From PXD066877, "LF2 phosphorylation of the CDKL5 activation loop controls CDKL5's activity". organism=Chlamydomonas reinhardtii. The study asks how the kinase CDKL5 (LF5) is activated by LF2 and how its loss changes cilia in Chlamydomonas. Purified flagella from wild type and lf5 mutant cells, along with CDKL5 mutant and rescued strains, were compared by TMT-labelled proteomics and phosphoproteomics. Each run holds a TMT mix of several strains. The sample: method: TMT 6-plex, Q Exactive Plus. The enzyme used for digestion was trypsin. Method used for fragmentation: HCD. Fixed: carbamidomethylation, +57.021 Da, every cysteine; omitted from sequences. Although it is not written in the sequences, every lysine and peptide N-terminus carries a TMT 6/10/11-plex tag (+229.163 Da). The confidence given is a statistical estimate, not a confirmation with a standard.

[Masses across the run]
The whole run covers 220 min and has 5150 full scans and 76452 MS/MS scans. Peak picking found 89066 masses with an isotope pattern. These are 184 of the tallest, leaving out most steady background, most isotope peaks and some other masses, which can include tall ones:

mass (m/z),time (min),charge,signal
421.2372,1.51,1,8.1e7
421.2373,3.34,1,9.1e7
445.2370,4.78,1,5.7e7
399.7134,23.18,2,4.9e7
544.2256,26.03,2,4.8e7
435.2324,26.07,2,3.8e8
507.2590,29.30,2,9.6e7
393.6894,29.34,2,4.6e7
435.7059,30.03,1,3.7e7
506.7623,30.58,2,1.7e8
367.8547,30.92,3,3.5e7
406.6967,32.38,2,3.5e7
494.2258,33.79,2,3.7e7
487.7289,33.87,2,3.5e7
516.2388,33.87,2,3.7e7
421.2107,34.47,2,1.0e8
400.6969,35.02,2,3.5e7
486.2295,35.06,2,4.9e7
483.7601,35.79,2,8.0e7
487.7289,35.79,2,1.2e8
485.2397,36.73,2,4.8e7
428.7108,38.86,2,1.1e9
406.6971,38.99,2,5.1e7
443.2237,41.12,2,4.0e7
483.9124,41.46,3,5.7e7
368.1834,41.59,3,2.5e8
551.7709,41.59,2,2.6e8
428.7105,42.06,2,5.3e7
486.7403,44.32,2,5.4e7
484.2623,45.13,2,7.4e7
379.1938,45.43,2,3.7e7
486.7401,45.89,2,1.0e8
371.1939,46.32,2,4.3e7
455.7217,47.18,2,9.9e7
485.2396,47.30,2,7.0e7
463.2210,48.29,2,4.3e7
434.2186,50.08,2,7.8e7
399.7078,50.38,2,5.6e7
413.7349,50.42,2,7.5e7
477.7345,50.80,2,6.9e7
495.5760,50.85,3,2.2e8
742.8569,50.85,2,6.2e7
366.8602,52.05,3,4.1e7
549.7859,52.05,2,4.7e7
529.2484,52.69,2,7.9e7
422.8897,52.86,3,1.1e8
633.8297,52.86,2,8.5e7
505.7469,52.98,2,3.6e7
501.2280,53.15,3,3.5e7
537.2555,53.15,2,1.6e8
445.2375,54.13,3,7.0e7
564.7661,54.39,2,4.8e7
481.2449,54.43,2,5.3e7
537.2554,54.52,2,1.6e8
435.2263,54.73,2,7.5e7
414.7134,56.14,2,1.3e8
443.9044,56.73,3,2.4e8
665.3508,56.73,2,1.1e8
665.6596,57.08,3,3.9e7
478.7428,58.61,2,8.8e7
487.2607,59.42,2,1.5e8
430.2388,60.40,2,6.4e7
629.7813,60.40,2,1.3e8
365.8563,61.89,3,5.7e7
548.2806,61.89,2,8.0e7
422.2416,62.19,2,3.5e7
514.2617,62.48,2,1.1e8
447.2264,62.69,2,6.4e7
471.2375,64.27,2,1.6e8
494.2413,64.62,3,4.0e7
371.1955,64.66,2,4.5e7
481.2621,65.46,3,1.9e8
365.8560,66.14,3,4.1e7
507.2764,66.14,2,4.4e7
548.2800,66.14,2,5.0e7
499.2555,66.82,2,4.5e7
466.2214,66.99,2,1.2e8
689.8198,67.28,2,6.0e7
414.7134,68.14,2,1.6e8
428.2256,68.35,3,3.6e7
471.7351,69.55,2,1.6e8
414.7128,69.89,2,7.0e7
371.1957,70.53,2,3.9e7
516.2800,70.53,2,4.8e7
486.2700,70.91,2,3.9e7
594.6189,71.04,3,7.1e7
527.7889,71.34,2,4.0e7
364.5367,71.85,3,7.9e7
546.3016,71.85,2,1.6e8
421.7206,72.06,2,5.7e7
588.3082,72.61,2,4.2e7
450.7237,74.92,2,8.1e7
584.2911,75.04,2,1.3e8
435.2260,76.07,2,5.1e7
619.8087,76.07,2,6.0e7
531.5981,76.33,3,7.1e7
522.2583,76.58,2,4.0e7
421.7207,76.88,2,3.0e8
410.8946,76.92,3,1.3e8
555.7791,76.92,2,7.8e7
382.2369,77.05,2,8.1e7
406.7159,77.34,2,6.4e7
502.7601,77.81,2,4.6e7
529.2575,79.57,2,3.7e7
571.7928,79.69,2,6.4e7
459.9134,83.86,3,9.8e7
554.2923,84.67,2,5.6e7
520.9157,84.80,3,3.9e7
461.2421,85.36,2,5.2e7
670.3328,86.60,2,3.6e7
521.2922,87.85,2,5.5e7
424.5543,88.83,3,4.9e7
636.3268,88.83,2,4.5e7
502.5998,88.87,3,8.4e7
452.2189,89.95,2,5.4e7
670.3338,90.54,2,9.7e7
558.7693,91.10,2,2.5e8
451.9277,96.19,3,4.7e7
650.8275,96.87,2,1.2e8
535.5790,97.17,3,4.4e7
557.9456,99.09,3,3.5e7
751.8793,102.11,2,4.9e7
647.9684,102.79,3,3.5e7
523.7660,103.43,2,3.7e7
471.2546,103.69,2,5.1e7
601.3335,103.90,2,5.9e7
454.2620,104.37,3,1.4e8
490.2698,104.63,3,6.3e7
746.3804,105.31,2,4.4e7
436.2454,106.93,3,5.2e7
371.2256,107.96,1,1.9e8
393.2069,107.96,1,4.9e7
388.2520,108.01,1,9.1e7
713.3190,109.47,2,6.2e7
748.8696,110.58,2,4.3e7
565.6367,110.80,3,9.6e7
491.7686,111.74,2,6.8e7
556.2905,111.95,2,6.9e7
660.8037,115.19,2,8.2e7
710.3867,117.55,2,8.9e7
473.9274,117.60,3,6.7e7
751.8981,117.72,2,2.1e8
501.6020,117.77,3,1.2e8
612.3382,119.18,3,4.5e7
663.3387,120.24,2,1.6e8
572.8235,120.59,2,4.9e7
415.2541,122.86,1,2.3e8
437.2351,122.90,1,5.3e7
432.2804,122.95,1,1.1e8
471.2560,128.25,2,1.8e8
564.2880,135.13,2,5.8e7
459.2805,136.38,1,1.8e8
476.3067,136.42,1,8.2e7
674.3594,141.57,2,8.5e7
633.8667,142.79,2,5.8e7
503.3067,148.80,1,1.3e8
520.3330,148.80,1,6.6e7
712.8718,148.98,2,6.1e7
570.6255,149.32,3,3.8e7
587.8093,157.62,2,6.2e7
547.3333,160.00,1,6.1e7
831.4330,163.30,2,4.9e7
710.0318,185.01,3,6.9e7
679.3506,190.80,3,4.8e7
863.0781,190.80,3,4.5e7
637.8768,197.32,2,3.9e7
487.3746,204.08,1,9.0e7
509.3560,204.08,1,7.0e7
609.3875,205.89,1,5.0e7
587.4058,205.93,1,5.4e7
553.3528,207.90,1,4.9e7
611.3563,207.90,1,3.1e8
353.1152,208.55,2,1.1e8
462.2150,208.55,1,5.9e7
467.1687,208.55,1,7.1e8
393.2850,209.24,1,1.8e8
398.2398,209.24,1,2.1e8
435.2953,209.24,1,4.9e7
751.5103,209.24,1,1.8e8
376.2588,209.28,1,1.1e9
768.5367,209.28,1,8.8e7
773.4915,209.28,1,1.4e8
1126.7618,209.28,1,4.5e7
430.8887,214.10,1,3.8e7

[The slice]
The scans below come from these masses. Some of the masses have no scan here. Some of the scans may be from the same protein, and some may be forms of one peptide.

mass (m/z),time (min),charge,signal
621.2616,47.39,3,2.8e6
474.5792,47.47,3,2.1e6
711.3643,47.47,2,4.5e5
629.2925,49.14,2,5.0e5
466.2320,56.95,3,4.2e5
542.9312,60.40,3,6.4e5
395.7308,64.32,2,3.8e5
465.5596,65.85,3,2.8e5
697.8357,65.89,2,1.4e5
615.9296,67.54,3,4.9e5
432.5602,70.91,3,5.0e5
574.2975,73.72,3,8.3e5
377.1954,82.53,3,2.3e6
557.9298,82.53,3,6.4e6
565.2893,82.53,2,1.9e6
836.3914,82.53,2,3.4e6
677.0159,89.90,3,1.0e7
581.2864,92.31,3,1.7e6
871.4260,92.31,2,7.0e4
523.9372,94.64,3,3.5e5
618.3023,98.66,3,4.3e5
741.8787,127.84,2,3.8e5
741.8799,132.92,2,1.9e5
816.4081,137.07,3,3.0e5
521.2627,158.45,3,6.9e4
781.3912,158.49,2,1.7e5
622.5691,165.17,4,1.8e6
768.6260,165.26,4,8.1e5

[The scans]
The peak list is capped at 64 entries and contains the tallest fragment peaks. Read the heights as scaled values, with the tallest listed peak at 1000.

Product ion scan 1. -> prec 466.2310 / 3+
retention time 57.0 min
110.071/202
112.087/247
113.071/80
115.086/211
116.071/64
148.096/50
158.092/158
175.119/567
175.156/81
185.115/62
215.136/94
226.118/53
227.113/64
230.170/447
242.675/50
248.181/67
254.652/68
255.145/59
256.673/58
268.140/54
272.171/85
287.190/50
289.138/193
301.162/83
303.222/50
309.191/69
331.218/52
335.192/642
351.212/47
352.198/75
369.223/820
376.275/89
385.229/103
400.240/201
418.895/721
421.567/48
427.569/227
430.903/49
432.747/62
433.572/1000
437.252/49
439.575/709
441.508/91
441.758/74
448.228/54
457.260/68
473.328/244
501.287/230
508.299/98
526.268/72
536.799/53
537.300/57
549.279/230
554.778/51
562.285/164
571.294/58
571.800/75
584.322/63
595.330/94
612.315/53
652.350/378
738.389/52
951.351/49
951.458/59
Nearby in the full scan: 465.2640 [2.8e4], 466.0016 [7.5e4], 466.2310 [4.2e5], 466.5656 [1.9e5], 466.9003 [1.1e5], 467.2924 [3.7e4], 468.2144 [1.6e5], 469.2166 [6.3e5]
Fragment matches: y1 175.119, y2 272.171, y3 369.223, y3^2 185.115, y6^2 335.192, b1 331.218, y1-NH3 158.092, y2-NH3 255.145, y3-H2O 351.212, y3-NH3 352.198, y4-NH3 508.299, y4-NH3^2 254.652, y5-NH3 595.330, y6-NH3 652.350, b2-H3PO4 400.240, b3-H3PO4 501.287, a1 303.222, precursor-H3PO4^3 433.572, internal GSR 301.162, immonium R-NH3 112.087, intact tag 230.170
Proposed peptides:
#1 TS(ph)TEGSRPPR | 80%
#2 TST(ph)EGSRPPR | 15%
Too few site-determining ions to place the modification firmly.
From: Cyclin-D1-binding protein 1-like N-terminal domain-containing protein (CHLRE_16g665550v5, A8JF81)

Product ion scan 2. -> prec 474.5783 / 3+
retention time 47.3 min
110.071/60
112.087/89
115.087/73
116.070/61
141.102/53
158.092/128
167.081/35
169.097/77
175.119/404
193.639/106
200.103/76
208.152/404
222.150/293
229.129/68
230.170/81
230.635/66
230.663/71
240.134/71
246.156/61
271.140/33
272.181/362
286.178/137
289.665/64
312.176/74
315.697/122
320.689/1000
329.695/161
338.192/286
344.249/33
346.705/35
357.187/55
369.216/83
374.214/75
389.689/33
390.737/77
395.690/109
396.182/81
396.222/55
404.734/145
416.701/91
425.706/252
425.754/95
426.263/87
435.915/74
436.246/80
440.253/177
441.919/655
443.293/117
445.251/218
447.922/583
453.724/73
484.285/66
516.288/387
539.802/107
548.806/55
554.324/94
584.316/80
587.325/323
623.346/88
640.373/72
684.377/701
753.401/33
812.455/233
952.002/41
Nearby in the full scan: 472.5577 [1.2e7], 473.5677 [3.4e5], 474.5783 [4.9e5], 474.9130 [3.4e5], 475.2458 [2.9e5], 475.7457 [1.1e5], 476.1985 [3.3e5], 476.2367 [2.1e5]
Fragment matches: y1 175.119, y2 246.156, y3 374.214, y4 445.251, y5 516.288, y6 587.325, y7 684.377, b1^2 193.639, b2 443.293, b2^2 222.150, b3^2 286.178, b6^2 453.724, y1-NH3 158.092, y2-NH3 229.129, y3-NH3 357.187, y8-H3PO4 753.401, b2-NH3 426.263, b3-NH3 554.324, b4-H3PO4 640.373, b4-H3PO4^2 320.689, b5-H3PO4^2 369.216, b6-H3PO4^2 404.734, b7-H3PO4^2 440.253, b9-H3PO4^2 539.802, precursor-H3PO4^3 441.919, internal PA-CO 141.102, internal PA 169.097, internal AQ 200.103, internal PAA 240.134, internal AAQ 271.140, immonium R-NH3 112.087, intact tag 230.170
Proposed peptides:
#1 RGQS(ph)PAAAQAR | 99%
From: Flagellar associated protein (CHLRE_16g696050v5, A0A2K3CS70)

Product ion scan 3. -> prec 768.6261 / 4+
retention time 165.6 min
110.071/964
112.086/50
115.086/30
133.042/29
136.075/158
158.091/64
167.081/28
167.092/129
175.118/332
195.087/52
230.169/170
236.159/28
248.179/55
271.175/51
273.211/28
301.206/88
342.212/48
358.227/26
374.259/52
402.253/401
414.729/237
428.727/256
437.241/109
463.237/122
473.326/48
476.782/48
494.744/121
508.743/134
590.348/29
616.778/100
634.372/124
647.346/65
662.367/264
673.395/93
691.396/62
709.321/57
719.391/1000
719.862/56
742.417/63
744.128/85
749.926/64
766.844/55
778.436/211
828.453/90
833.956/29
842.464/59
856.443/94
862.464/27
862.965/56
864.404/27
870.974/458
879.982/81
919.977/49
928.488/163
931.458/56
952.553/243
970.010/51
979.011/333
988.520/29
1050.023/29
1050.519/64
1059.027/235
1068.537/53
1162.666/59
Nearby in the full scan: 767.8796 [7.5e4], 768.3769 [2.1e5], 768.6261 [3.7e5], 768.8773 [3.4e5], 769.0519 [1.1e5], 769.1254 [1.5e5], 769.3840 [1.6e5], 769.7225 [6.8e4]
Fragment matches: none
Proposed peptides: no peptide assigned

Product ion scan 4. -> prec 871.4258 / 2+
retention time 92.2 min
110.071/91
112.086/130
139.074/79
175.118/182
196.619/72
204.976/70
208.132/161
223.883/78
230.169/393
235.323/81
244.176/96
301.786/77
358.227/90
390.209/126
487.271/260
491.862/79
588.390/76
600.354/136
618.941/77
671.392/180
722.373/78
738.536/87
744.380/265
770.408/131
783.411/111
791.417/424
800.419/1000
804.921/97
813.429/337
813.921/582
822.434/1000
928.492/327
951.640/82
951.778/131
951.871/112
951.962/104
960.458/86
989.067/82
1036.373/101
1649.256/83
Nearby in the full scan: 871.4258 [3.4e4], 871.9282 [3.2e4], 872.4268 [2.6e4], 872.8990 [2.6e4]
Fragment matches: y1 175.118, y4 390.209, b1 358.227, b2 487.271, b3 600.354, b4 671.392, b7 928.492, precursor-H3PO4^2 822.434, immonium R-NH3 112.086, intact tag 230.169
Proposed peptides:
#1 QELAAADRTS(ph)AGSR | 80%
#2 QELAAADRT(ph)SAGSR | 15%
Too few site-determining ions to place the modification firmly.
From: Cyclin-D1-binding protein 1-like N-terminal domain-containing protein (CHLRE_16g665550v5, A8JF81)

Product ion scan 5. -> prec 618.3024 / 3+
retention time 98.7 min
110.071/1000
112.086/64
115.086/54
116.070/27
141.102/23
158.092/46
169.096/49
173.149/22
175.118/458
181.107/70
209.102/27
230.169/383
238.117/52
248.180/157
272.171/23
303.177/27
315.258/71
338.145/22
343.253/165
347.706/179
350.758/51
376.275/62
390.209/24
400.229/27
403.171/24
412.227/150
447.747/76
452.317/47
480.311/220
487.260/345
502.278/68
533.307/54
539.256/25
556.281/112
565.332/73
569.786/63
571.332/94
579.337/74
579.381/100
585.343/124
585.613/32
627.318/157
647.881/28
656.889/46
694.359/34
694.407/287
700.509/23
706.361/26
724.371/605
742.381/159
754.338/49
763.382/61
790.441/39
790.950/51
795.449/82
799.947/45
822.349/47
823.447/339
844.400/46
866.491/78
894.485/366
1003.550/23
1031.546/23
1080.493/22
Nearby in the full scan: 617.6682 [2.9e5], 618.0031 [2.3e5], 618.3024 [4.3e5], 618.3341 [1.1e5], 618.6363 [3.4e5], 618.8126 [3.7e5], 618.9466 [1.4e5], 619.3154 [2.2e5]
Fragment matches: y1 175.118, y2 303.177, y3 390.209, y4 487.260, y7 822.349, b1 343.253, b2 480.311, b3 579.381, b4 694.407, b4^2 347.706, b5 823.447, b5^2 412.227, b6 894.485, b6^2 447.747, b7 1031.546, y1-NH3 158.092, y5-H3PO4 556.281, y6-H3PO4 627.318, y7-H3PO4 724.371, a1 315.258, a2 452.317, a5 795.449, a6 866.491, a7 1003.550, internal PA-CO 141.102, internal PA 169.096, internal AH-CO 181.107, internal AH 209.102, internal EAH 338.145, immonium H 110.071, immonium R-NH3 112.086, intact tag 230.169
Proposed peptides:
#1 LHVDEAHPAS(ph)PSQR | 99%
From: Flagellar associated protein (CHLRE_16g696050v5, A0A2K3CS70)

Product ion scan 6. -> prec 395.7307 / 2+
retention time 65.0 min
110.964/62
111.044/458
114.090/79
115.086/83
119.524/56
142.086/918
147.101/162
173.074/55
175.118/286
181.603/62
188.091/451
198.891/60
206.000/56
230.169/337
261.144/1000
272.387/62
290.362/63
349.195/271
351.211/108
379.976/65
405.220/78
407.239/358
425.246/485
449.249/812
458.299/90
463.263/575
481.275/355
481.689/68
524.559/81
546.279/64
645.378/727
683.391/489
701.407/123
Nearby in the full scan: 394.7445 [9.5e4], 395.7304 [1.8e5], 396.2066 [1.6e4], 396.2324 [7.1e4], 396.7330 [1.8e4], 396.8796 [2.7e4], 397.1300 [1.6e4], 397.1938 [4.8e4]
Fragment matches: none
Proposed peptides: unknown

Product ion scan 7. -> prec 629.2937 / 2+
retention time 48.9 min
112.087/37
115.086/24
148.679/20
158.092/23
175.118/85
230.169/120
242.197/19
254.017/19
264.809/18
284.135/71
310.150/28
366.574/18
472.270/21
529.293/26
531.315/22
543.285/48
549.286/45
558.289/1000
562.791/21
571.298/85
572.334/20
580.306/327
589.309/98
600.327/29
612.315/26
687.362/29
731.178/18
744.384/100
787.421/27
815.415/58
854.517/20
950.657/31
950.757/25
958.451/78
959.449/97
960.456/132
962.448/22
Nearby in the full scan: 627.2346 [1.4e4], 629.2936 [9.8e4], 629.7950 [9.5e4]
Fragment matches: y1 175.118, b4 472.270, b5 529.293, b6 600.327, b7 687.362, b8 744.384, b9 815.415, y1-NH3 158.092, a6 572.334, a9 787.421, precursor-H3PO4^2 580.306, immonium R-NH3 112.087, intact tag 230.169
Proposed peptides:
#1 GGGAGASGATS(ph)R | 75%
#2 GGGAGASGAT(ph)SR | 25%
Too few site-determining ions to place the modification firmly.
From: Uncharacterized protein (CHLRE_01g032150v5, A0A2K3E6T1)

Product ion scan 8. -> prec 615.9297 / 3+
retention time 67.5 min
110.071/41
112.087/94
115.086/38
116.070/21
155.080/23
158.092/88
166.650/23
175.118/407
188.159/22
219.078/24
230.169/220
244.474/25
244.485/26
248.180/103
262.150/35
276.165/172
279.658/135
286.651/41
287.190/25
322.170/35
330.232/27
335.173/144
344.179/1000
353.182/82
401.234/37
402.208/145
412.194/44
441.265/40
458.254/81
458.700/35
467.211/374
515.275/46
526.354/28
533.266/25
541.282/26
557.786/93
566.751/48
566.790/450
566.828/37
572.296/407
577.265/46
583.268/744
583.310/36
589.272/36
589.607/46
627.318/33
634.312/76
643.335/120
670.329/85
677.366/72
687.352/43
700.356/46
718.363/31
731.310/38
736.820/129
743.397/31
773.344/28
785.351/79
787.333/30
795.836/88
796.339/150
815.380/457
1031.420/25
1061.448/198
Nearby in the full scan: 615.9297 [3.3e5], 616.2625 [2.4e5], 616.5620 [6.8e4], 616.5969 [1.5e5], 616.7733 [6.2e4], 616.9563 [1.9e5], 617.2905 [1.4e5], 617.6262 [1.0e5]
Fragment matches: y1 175.118, y2 276.165, b1 287.190, b3 401.234, b4 458.254, b5 515.275, b6 572.296, b7 643.335, b8 700.356, b9 815.380, b11 1061.448, y1-NH3 158.092, y4-H3PO4 402.208, y5-H3PO4^2 279.658, y6-H3PO4 687.352, y6-H3PO4^2 344.179, y8-H3PO4^2 467.211, y16-H3PO4^2 731.310, b15-H3PO4^2 736.820, precursor-H3PO4^3 583.268, immonium R-NH3 112.087, intact tag 230.169
Proposed peptides:
#1 GGGGGGAGDMDERGS(ph)TR | 98%
From: Uncharacterized protein (CHLRE_01g032150v5, A0A2K3E6T1)

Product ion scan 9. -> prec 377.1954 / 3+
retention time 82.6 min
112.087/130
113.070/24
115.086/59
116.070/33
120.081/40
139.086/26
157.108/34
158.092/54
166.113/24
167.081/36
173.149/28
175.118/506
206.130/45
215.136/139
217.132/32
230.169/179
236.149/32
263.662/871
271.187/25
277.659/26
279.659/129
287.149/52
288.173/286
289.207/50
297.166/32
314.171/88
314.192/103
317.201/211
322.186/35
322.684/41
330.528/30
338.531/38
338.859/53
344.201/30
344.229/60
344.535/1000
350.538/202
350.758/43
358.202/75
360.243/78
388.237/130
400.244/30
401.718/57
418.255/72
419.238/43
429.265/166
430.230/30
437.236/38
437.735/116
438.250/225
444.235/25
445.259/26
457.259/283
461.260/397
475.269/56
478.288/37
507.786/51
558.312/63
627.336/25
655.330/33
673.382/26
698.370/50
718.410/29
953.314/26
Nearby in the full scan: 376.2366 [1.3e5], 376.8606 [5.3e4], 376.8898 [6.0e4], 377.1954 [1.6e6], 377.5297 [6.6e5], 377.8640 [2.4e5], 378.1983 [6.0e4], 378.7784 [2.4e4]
Fragment matches: y1 175.118, y2^2 166.113, y3 478.288, y4^2 288.173, b1 317.201, b2 388.237, y1-H2O 157.108, y1-NH3 158.092, y2-NH3 314.192, y3-NH3 461.260, y4-NH3 558.312, y4-NH3^2 279.659, y5-H3PO4^2 322.684, y6-H3PO4^2 358.202, b3-H3PO4 457.259, a1 289.207, a2 360.243, precursor-H3PO4^3 344.535, immonium R-NH3 112.087, immonium F 120.081, intact tag 230.169
Proposed peptides:
#1 SAS(ph)PFRR | 99%
From: Flagellar associated protein (CHLRE_16g696050v5, A0A2K3CS70)

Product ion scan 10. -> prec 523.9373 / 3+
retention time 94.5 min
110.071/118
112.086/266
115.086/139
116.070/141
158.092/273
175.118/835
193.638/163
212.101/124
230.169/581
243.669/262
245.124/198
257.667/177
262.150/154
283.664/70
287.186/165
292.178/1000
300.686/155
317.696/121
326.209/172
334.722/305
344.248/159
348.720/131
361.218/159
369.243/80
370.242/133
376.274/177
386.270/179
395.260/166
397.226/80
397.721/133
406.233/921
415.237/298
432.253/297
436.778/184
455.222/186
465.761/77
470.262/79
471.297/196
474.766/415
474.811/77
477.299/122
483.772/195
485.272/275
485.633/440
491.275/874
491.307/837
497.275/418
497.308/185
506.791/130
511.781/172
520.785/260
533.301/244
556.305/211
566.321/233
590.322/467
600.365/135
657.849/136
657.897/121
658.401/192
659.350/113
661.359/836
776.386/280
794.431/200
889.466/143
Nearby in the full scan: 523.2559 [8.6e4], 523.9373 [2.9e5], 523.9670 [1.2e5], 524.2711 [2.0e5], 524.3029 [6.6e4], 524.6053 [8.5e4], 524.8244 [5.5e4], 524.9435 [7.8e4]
Fragment matches: y1 175.118, y2 262.150, y3 361.218, y4 432.253, y5 533.301, y6 590.322, y7 661.359, y8 776.386, y9 889.466, b1 386.270, b1^2 193.638, b2^2 257.667, b5^2 455.222, y1-NH3 158.092, y2-NH3 245.124, b3-H3PO4^2 292.178, b4-H3PO4^2 348.720, b5-H3PO4^2 406.233, b7-H3PO4^2 470.262, b8-H3PO4^2 520.785, b9-H3PO4^2 556.305, precursor-H3PO4^3 491.275, immonium R-NH3 112.086, intact tag 230.169
Proposed peptides:
#1 RQS(ph)LDAGTAVSR | 99%
From: Globin-like protein (CHLRE_16g661200v5, A8J8P7)

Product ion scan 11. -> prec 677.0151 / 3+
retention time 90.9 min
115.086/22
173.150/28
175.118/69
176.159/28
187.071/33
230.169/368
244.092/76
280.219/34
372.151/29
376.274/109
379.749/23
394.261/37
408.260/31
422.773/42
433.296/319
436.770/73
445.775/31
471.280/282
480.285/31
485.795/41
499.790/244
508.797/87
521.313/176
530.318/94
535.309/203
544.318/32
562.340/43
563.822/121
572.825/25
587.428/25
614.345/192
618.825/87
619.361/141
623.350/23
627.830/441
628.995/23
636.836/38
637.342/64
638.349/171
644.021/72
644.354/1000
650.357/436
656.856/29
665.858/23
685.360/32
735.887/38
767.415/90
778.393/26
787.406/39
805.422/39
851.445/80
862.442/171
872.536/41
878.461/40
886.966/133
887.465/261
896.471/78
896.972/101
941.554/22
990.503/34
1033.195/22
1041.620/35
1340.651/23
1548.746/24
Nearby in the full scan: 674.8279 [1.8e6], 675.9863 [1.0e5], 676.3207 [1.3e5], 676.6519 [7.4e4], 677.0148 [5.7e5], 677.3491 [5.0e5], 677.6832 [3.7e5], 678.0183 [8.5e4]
Fragment matches: y1 376.274, y2 433.296, y3 562.340, y4 619.361, y6 805.422, y7 862.442, y9 990.503, b1 587.428, b4^2 379.749, b5^2 408.260, b6 872.536, b6^2 436.770, y6-H2O 787.406, b7-H3PO4 941.554, b7-H3PO4^2 471.280, b8-H3PO4^2 499.790, b9-H3PO4^2 535.309, b10-H3PO4^2 563.822, b12-H3PO4^2 656.856, b13-H3PO4^2 685.360, b15-H3PO4^2 778.393, precursor-H3PO4^3 644.354, internal GE 187.071, internal GEG 244.092, intact tag 230.169
Proposed peptides:
#1 KGGGGGS(ph)GAGEGGEGK | 99%
From: Uncharacterized protein (CHLRE_01g032150v5, A0A2K3E6T1)

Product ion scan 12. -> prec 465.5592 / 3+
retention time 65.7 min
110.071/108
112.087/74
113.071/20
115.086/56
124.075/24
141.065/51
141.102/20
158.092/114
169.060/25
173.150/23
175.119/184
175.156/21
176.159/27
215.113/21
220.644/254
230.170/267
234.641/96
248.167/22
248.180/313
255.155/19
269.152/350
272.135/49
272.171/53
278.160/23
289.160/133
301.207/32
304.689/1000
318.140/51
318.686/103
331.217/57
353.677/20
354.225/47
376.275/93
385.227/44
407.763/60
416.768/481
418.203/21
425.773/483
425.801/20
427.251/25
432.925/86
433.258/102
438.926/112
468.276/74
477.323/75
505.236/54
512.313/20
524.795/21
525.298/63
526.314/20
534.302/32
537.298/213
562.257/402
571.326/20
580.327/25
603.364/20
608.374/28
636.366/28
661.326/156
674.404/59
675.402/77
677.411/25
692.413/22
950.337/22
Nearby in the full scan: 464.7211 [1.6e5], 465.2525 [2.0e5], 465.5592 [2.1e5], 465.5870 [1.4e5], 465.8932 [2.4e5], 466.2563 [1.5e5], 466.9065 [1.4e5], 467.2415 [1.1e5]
Fragment matches: y1 175.119, y3 289.160, y4 418.203, y5 505.236, y6 562.257, y7 661.326, b1 331.217, b2 468.276, b2^2 234.641, b3^2 318.140, y1-NH3 158.092, y2-NH3 215.113, y3-NH3 272.135, b3-H3PO4 537.298, b3-H3PO4^2 269.152, b4-H3PO4 636.366, b4-H3PO4^2 318.686, immonium H 110.071, immonium R-NH3 112.087, intact tag 230.170
Proposed peptides:
#1 THS(ph)VVGSEGGR | 99%
From: Flagellar associated protein (CHLRE_16g696050v5, A0A2K3CS70)

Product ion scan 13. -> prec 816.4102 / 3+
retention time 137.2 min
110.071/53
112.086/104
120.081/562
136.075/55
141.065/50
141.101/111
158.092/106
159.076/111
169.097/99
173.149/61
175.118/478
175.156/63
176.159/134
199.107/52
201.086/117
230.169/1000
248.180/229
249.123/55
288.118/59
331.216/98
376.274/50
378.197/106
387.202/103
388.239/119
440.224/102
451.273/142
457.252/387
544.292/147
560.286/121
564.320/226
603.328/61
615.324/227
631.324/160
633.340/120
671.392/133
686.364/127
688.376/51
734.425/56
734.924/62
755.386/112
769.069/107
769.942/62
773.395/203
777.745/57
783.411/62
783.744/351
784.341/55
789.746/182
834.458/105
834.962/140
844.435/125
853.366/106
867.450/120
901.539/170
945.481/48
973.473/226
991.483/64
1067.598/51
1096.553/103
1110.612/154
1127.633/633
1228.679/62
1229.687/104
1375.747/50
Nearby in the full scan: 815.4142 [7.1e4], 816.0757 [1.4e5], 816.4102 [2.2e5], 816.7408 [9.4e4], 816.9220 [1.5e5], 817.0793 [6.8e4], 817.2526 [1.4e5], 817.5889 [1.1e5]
Fragment matches: y1 175.118, y4 457.252, y6 901.539, y6^2 451.273, y8 1127.633, y8^2 564.320, y9 1228.679, y10 1375.747, y10^2 688.376, y14^2 867.450, y16^3 631.324, b1 331.216, b2 388.239, b6 784.341, y1-NH3 158.092, y4-NH3 440.224, y8-NH3 1110.612, b4-H3PO4 544.292, b5-H3PO4 615.324, b6-H3PO4 686.364, b7-H3PO4 773.395, b7-H2O 853.366, b8-H3PO4 844.435, b9-H3PO4 973.473, precursor-H3PO4^3 783.411, internal SA-H2O 141.065, internal PA-CO 141.101, internal SA 159.076, internal PA 169.097, internal TP 199.107, internal AE 201.086, internal FT 249.123, internal SAE 288.118, internal PESK 671.392, immonium R-NH3 112.086, immonium F 120.081, intact tag 230.169, precursor-H3PO4^3+i 783.744, y9+i 1229.687
Proposed peptides:
#1 TGS(ph)SAASAEFTPESKPANR picked at isotope +1 | 90%
From: Uncharacterized protein (CHLRE_05g241900v5, A0A2K3DSJ4)

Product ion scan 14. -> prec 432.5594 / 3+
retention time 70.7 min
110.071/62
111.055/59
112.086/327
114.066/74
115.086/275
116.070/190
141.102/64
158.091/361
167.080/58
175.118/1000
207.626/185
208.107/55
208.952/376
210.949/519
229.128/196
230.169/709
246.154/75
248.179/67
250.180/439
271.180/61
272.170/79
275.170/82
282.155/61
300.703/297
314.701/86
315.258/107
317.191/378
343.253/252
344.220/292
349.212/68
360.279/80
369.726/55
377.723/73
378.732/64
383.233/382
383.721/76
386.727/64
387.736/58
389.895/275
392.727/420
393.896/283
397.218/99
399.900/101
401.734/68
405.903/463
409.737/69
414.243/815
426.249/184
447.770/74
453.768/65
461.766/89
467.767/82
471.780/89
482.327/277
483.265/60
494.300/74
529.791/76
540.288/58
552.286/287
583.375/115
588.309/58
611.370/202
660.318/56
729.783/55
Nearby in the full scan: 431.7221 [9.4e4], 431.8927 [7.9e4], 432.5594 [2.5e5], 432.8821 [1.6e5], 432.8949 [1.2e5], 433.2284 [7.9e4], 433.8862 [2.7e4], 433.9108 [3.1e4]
Fragment matches: y1 175.118, y2 246.154, y3 317.191, y4 414.243, y4^2 207.626, b1 343.253, b2^2 250.180, b3^2 314.701, y1-NH3 158.091, y2-NH3 229.128, y4-NH3 397.218, y5-H3PO4 483.265, b2-NH3 482.327, b3-NH3 611.370, b4-H2O^2 349.212, b5-H3PO4^2 392.727, a1 315.258, precursor-H3PO4^3 399.900, immonium R-NH3 112.086, intact tag 230.169
Proposed peptides:
#1 LRESS(ph)PAAR | 75%
#2 LRES(ph)SPAAR | 20%
Too few site-determining ions to place the modification firmly.
From: WH2 domain-containing protein (CHLRE_09g412050v5, A0A2K3DFN9)

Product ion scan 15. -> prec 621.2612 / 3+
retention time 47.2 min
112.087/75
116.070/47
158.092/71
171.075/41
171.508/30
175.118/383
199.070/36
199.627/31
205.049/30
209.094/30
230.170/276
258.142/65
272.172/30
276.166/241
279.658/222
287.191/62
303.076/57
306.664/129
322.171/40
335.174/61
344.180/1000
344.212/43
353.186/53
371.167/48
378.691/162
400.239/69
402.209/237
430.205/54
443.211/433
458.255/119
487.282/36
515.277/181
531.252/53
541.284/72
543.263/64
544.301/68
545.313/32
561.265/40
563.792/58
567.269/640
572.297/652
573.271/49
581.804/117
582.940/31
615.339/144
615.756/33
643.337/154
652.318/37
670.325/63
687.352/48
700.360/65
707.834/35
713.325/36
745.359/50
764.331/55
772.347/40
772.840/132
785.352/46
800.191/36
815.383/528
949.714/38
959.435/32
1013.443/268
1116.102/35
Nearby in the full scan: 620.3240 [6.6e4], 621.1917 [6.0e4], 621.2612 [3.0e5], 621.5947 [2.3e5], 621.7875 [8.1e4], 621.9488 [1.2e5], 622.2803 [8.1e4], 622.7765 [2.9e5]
Against scan 8, this peptide measures about 15.99 Da heavier. Shared peaks include that scan's b4, b5, b6, b7, b8, b9, y1 and y2.
Fragment matches: y1 175.118, y2 276.166, b1 287.191, b2 344.212, b4 458.255, b5 515.277, b6 572.297, b7 643.337, b8 700.360, b9 815.383, y1-NH3 158.092, y4-H3PO4 402.209, y5-H3PO4^2 279.658, y6-H3PO4 687.352, y6-H3PO4^2 344.180, b11-CH4SO 1013.443, a5 487.282, a6 544.301, a7 615.339, immonium R-NH3 112.087, intact tag 230.170
Proposed peptides:
#1 GGGGGGAGDM(ox)DERGS(ph)TR | 90%
#2 GGGGGGAGDM(ox)DERGST(ph)R | 10%
Too few site-determining ions to place the modification firmly.
From: Uncharacterized protein (CHLRE_01g032150v5, A0A2K3E6T1)

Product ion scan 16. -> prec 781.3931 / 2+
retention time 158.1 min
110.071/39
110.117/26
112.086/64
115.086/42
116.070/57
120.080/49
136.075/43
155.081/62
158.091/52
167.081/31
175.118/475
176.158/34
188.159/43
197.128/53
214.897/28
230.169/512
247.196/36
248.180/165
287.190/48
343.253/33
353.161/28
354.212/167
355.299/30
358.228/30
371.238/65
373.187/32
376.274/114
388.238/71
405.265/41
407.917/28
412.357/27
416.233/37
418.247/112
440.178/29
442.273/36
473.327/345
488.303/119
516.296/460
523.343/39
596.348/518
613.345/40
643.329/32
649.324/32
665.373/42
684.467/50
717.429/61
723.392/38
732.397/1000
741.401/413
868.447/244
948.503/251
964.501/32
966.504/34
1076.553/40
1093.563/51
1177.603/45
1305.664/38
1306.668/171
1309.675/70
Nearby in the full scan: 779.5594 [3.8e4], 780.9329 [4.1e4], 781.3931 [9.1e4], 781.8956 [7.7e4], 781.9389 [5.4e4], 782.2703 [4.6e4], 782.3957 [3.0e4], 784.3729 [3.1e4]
Fragment matches: y1 175.118, y3 371.238, y4 442.273, y6 596.348, b1 287.190, b2 388.238, b3 516.296, b4 613.345, y1-NH3 158.091, y3-NH3 354.212, y7-H3PO4 665.373, y9-H3PO4 948.503, y10-H3PO4 1076.553, y11-H3PO4 1177.603, b6-H3PO4 868.447, b9-H3PO4 1093.563, a3 488.303, precursor-H3PO4^2 732.397, internal PG 155.081, internal PV 197.128, immonium R-NH3 112.086, intact tag 230.169
Proposed peptides:
#1 GTQPWS(ph)PGAPVR | 99%
From: Uncharacterized protein (CHLRE_01g045500v5, A0A2K3E7R0)

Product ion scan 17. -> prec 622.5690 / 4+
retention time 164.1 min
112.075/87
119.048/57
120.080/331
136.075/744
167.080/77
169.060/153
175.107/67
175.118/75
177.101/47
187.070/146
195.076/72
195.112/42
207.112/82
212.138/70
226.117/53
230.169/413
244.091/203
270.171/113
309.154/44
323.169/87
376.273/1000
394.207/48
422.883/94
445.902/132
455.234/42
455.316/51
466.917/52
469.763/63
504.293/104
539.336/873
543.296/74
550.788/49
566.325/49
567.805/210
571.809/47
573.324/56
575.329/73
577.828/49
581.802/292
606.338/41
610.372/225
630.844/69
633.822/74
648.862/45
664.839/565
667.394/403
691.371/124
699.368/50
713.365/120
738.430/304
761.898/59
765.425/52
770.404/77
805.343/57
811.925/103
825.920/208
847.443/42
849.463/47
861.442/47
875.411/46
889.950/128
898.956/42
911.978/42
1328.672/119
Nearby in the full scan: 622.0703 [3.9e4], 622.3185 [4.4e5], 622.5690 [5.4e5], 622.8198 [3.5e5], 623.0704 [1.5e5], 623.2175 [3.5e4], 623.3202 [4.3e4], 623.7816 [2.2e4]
Fragment matches: y1 376.273, y2 539.336, y2^2 270.171, y3 610.372, y4 738.430, y6^2 469.763, y5-H2O 849.463, immonium Y 136.075, intact tag 230.169
Proposed peptides:
#1 SQQEVM(ox)SAQSDLAEQAYK | 90%
From: Uncharacterized protein (CHLRE_10g452450v5, A0A2K3DB95)

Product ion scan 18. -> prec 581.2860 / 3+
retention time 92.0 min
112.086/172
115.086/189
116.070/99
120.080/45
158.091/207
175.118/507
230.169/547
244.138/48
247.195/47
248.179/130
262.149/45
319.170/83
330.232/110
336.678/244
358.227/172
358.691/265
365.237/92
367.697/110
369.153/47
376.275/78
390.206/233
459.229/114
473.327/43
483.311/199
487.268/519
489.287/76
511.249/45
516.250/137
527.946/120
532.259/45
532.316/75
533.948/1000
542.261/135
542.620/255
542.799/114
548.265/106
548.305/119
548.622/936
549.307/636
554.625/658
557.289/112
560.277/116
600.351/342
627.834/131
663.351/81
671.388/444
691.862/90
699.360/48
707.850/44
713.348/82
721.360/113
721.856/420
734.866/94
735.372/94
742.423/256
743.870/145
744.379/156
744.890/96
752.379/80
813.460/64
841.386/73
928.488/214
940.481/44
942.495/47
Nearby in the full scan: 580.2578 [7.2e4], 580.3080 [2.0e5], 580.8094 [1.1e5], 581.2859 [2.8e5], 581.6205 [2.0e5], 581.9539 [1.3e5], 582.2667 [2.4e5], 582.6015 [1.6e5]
Fragment matches: y1 175.118, y2 262.149, y3 319.170, y4 390.206, b1 358.227, b2 487.268, b3 600.351, b4 671.388, b5 742.423, b6 813.460, b7 928.488, b8^2 542.799, y1-NH3 158.091, y2-H2O 244.138, y5-H3PO4 459.229, y6-H3PO4 560.277, y7-H3PO4^2 358.691, b10-H3PO4^2 627.834, b11-H3PO4^2 663.351, b12-H3PO4^2 691.862, b13-H3PO4^2 735.372, a1 330.232, precursor-H3PO4^3 548.622, immonium R-NH3 112.086, intact tag 230.169
Proposed peptides:
#1 QELAAADRTS(ph)AGSR | 90%
#2 QELAAADRT(ph)SAGSR | 5%
Too few site-determining ions to place the modification firmly.
From: Cyclin-D1-binding protein 1-like N-terminal domain-containing protein (CHLRE_16g665550v5, A8JF81)

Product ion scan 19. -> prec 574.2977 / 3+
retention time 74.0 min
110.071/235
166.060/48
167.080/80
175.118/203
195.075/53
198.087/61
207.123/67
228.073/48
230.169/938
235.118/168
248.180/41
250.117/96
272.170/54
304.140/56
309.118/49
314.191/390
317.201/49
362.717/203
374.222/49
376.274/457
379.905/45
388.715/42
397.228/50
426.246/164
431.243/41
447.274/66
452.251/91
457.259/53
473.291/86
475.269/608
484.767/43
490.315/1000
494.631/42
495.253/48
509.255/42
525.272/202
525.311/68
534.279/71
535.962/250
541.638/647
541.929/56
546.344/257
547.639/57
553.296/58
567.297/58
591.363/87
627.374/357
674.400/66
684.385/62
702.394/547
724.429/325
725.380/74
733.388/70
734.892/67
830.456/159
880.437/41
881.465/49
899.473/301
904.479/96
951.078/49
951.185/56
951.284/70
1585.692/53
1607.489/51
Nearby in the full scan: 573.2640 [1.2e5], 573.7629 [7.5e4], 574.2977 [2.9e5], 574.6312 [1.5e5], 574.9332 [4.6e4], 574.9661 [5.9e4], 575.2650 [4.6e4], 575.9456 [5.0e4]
Fragment matches: y1 376.274, y2 490.315, y3 627.374, y3^2 314.191, y4 724.429, y4^2 362.717, b1 317.201, b2 374.222, b3 475.269, b5 702.394, b6 830.456, y2-NH3 473.291, y5-H3PO4^2 397.228, b3-H2O 457.259, b5-H2O 684.385, b7-H3PO4 899.473, b9-H3PO4^2 567.297, a3 447.274, a5 674.400, precursor-H3PO4^3 541.638, internal PH-CO 207.123, internal PH 235.118, immonium H 110.071, intact tag 230.169
Proposed peptides:
#1 SGTVQQS(ph)PHNK | 99%
From: Flagellar associated protein (CHLRE_16g696050v5, A0A2K3CS70)

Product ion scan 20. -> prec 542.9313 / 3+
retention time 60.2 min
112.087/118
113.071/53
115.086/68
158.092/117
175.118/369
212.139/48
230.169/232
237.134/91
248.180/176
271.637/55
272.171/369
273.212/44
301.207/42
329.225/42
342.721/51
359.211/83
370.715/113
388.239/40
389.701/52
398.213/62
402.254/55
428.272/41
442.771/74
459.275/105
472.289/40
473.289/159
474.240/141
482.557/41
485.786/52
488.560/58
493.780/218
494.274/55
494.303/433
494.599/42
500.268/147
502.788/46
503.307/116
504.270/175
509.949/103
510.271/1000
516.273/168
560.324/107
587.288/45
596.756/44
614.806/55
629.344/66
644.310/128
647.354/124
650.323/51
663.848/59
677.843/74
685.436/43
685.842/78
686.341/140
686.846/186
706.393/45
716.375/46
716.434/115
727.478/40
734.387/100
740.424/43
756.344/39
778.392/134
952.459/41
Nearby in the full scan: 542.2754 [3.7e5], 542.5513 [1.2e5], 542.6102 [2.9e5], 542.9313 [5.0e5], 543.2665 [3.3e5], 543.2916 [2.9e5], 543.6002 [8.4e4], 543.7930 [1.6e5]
Fragment matches: y1 175.118, b1 301.207, b2 388.239, b3 459.275, b4 560.324, b5 647.354, b6 734.387, b8^2 494.274, y1-NH3 158.092, y6-H3PO4^2 271.637, y8-H3PO4^2 398.213, y13-H3PO4^2 614.806, b5-H2O 629.344, b6-H2O 716.375, b13-H3PO4^2 677.843, a1 273.212, a6 706.393, precursor-H3PO4^3 510.271, immonium R-NH3 112.087, intact tag 230.169
Proposed peptides:
#1 ASATSSPRPGSGS(ph)R | 75%
#2 ASATSSPRPGS(ph)GSR | 25%
Too few site-determining ions to place the modification firmly.
From: Globin-like protein (CHLRE_16g661200v5, A8J8P7)

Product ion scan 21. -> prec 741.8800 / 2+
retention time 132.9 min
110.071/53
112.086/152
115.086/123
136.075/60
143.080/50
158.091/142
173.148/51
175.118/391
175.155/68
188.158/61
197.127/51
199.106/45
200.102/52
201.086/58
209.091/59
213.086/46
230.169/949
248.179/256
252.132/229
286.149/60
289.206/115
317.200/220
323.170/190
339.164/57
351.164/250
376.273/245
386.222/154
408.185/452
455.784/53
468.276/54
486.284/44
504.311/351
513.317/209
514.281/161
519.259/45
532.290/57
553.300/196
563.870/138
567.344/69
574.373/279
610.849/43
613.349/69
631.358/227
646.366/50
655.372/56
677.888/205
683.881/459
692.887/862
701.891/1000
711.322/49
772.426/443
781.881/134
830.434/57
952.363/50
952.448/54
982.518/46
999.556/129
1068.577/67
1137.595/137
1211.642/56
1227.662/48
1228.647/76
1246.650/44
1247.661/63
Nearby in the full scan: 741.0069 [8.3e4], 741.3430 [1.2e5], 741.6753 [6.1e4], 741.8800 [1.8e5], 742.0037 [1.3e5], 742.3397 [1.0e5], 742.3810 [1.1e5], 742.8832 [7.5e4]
Fragment matches: y1 175.118, y8 772.426, y10 999.556, b1 317.200, b4 711.322, y1-NH3 158.091, y3-NH3 286.149, y10-NH3 982.518, y11-H3PO4 1068.577, b2-H3PO4 386.222, b3-H3PO4 514.281, b4-H3PO4 613.349, a1 289.206, precursor-H3PO4^2 692.887, immonium R-NH3 112.086, intact tag 230.169
Proposed peptides:
#1 SS(ph)QVPTGTLGAR | 90%
From: Uncharacterized protein (CHLRE_01g032150v5, A0A2K3E6T1)

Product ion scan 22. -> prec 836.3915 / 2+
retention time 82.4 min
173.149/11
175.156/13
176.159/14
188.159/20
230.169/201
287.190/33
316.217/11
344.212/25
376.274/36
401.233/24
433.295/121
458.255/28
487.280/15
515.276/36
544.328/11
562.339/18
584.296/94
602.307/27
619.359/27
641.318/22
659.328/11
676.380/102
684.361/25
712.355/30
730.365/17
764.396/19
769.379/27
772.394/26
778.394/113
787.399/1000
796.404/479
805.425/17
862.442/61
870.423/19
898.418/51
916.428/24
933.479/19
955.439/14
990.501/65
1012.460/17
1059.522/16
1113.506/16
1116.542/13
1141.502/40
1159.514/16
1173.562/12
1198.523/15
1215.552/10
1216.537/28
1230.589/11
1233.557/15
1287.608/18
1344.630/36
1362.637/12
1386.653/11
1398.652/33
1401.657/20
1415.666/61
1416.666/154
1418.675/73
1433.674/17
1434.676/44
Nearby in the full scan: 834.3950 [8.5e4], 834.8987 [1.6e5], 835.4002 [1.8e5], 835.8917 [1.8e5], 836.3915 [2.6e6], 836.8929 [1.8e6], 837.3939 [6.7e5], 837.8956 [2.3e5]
Compared with scan 11, the neutral mass is about 357.26 Da lighter. The peaks in common include that scan's y1, y2, y3, y4, y6, y7 and y9. Shifted by that mass: scan 11's b6 to 515.276 (b5 here).
Fragment matches: y1 376.274, y2 433.295, y3 562.339, y4 619.359, y5 676.380, y6 805.425, y7 862.442, y8 933.479, y9 990.501, b1 287.190, b2 344.212, b3 401.233, b4 458.255, b5 515.276, y3-H2O 544.328, y10-H3PO4 1059.522, y11-H3PO4 1116.542, y12-H3PO4 1173.562, y13-H3PO4 1230.589, y14-H3PO4 1287.608, b6-H3PO4 584.296, b7-H3PO4 641.318, b8-H3PO4 712.355, b9-H3PO4 769.379, b10-H3PO4 898.418, b11-H3PO4 955.439, b12-H3PO4 1012.460, b13-H3PO4 1141.502, b14-H3PO4 1198.523, a2 316.217, a5 487.280, precursor-H3PO4^2 787.399, intact tag 230.169
Proposed peptides:
#1 GGGGGS(ph)GAGEGGEGK | 99%
From: Uncharacterized protein (CHLRE_01g032150v5, A0A2K3E6T1)

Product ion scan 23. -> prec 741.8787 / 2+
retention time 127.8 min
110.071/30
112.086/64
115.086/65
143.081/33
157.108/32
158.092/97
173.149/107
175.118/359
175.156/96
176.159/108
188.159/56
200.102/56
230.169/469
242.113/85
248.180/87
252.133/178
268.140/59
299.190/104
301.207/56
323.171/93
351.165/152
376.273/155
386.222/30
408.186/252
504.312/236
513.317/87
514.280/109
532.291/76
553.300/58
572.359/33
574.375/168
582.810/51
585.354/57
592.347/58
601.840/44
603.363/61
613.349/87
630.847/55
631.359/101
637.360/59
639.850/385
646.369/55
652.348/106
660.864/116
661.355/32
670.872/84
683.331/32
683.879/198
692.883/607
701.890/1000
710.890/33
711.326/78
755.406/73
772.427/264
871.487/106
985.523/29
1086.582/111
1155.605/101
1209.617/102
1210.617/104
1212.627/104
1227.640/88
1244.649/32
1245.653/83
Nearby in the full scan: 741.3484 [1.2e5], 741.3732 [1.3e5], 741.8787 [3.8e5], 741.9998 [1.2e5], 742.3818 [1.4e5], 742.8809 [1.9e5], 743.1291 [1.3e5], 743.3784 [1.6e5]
The same precursor as scan 21, but 5 min earlier. A modification may sit on another residue here, which would move the fragments between the two sites. Recurring here: that scan's b4, y1 and y8.
Fragment matches: y1 175.118, y8 772.427, y9 871.487, y11 1086.582, b4 711.326, y1-H2O 157.108, y1-NH3 158.092, y8-NH3 755.406, b2-H3PO4 386.222, b3-H3PO4 514.280, b4-H3PO4 613.349, a4 683.331, precursor-H3PO4^2 692.883, immonium R-NH3 112.086, intact tag 230.169
Proposed peptides:
#1 S(ph)SQVPTGTLGAR | 90%
From: Uncharacterized protein (CHLRE_01g032150v5, A0A2K3E6T1)

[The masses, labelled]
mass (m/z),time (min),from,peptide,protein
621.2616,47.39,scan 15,GGGGGGAGDM(ox)DERGS(ph)TR (site uncertain),Uncharacterized protein (A0A2K3E6T1)
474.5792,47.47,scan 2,RGQS(ph)PAAAQAR,Flagellar associated protein (A0A2K3CS70)
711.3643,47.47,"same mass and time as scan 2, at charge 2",RGQS(ph)PAAAQAR,Flagellar associated protein (A0A2K3CS70)
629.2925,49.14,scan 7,GGGAGASGATS(ph)R (site uncertain),Uncharacterized protein (A0A2K3E6T1)
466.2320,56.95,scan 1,TS(ph)TEGSRPPR (site uncertain),Cyclin-D1-binding protein 1-like N-terminal domain-containing protein (A8JF81)
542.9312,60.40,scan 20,ASATSSPRPGSGS(ph)R (site uncertain),Globin-like protein (A8J8P7)
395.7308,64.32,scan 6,unlabelled,-
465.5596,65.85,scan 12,THS(ph)VVGSEGGR,Flagellar associated protein (A0A2K3CS70)
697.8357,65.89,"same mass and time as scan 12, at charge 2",THS(ph)VVGSEGGR,Flagellar associated protein (A0A2K3CS70)
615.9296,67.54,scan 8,GGGGGGAGDMDERGS(ph)TR,Uncharacterized protein (A0A2K3E6T1)
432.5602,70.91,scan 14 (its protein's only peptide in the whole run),LRESS(ph)PAAR (site uncertain),WH2 domain-containing protein (A0A2K3DFN9) (rests on one peptide)
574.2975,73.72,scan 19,SGTVQQS(ph)PHNK,Flagellar associated protein (A0A2K3CS70)
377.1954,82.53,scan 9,SAS(ph)PFRR,Flagellar associated protein (A0A2K3CS70)
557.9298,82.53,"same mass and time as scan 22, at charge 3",GGGGGS(ph)GAGEGGEGK,Uncharacterized protein (A0A2K3E6T1)
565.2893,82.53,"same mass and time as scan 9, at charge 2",SAS(ph)PFRR,Flagellar associated protein (A0A2K3CS70)
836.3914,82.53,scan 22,GGGGGS(ph)GAGEGGEGK,Uncharacterized protein (A0A2K3E6T1)
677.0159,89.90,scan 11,KGGGGGS(ph)GAGEGGEGK,Uncharacterized protein (A0A2K3E6T1)
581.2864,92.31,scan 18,QELAAADRTS(ph)AGSR (site uncertain),Cyclin-D1-binding protein 1-like N-terminal domain-containing protein (A8JF81)
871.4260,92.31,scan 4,QELAAADRTS(ph)AGSR (site uncertain),Cyclin-D1-binding protein 1-like N-terminal domain-containing protein (A8JF81)
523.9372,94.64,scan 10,RQS(ph)LDAGTAVSR,Globin-like protein (A8J8P7)
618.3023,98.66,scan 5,LHVDEAHPAS(ph)PSQR,Flagellar associated protein (A0A2K3CS70)
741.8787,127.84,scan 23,S(ph)SQVPTGTLGAR,Uncharacterized protein (A0A2K3E6T1)
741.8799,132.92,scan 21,SS(ph)QVPTGTLGAR,Uncharacterized protein (A0A2K3E6T1)
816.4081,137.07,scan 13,TGS(ph)SAASAEFTPESKPANR picked at isotope +1,Uncharacterized protein (A0A2K3DSJ4)
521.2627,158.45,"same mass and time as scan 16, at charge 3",GTQPWS(ph)PGAPVR,Uncharacterized protein (A0A2K3E7R0)
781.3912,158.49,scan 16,GTQPWS(ph)PGAPVR,Uncharacterized protein (A0A2K3E7R0)
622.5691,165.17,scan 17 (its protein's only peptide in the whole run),SQQEVM(ox)SAQSDLAEQAYK,Uncharacterized protein (A0A2K3DB95) (rests on one peptide)
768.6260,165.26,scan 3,unlabelled,-

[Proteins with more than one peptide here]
- Scans 1, 4 and 18: 2 peptides of Cyclin-D1-binding protein 1-like N-terminal domain-containing protein (CHLRE_16g665550v5, A8JF81). These scans cover residues 177-190 and 196-205 of its 400 residues.
- Scans 2, 5, 9, 12 and 19: 5 peptides of Flagellar associated protein (CHLRE_16g696050v5, A0A2K3CS70). These scans cover residues 94-104, 387-397, 764-777, 850-860 and 1319-1325 of its 1690 residues.
- Scans 7, 8, 11, 15, 21, 22 and 23: 5 peptides of Uncharacterized protein (CHLRE_01g032150v5, A0A2K3E6T1). These scans cover residues 713-728, 848-876 and 882-893 of its 900 residues.
- Scans 10 and 20: 2 peptides of Globin-like protein (CHLRE_16g661200v5, A8J8P7). These scans cover residues 268-281 and 484-495 of its 519 residues.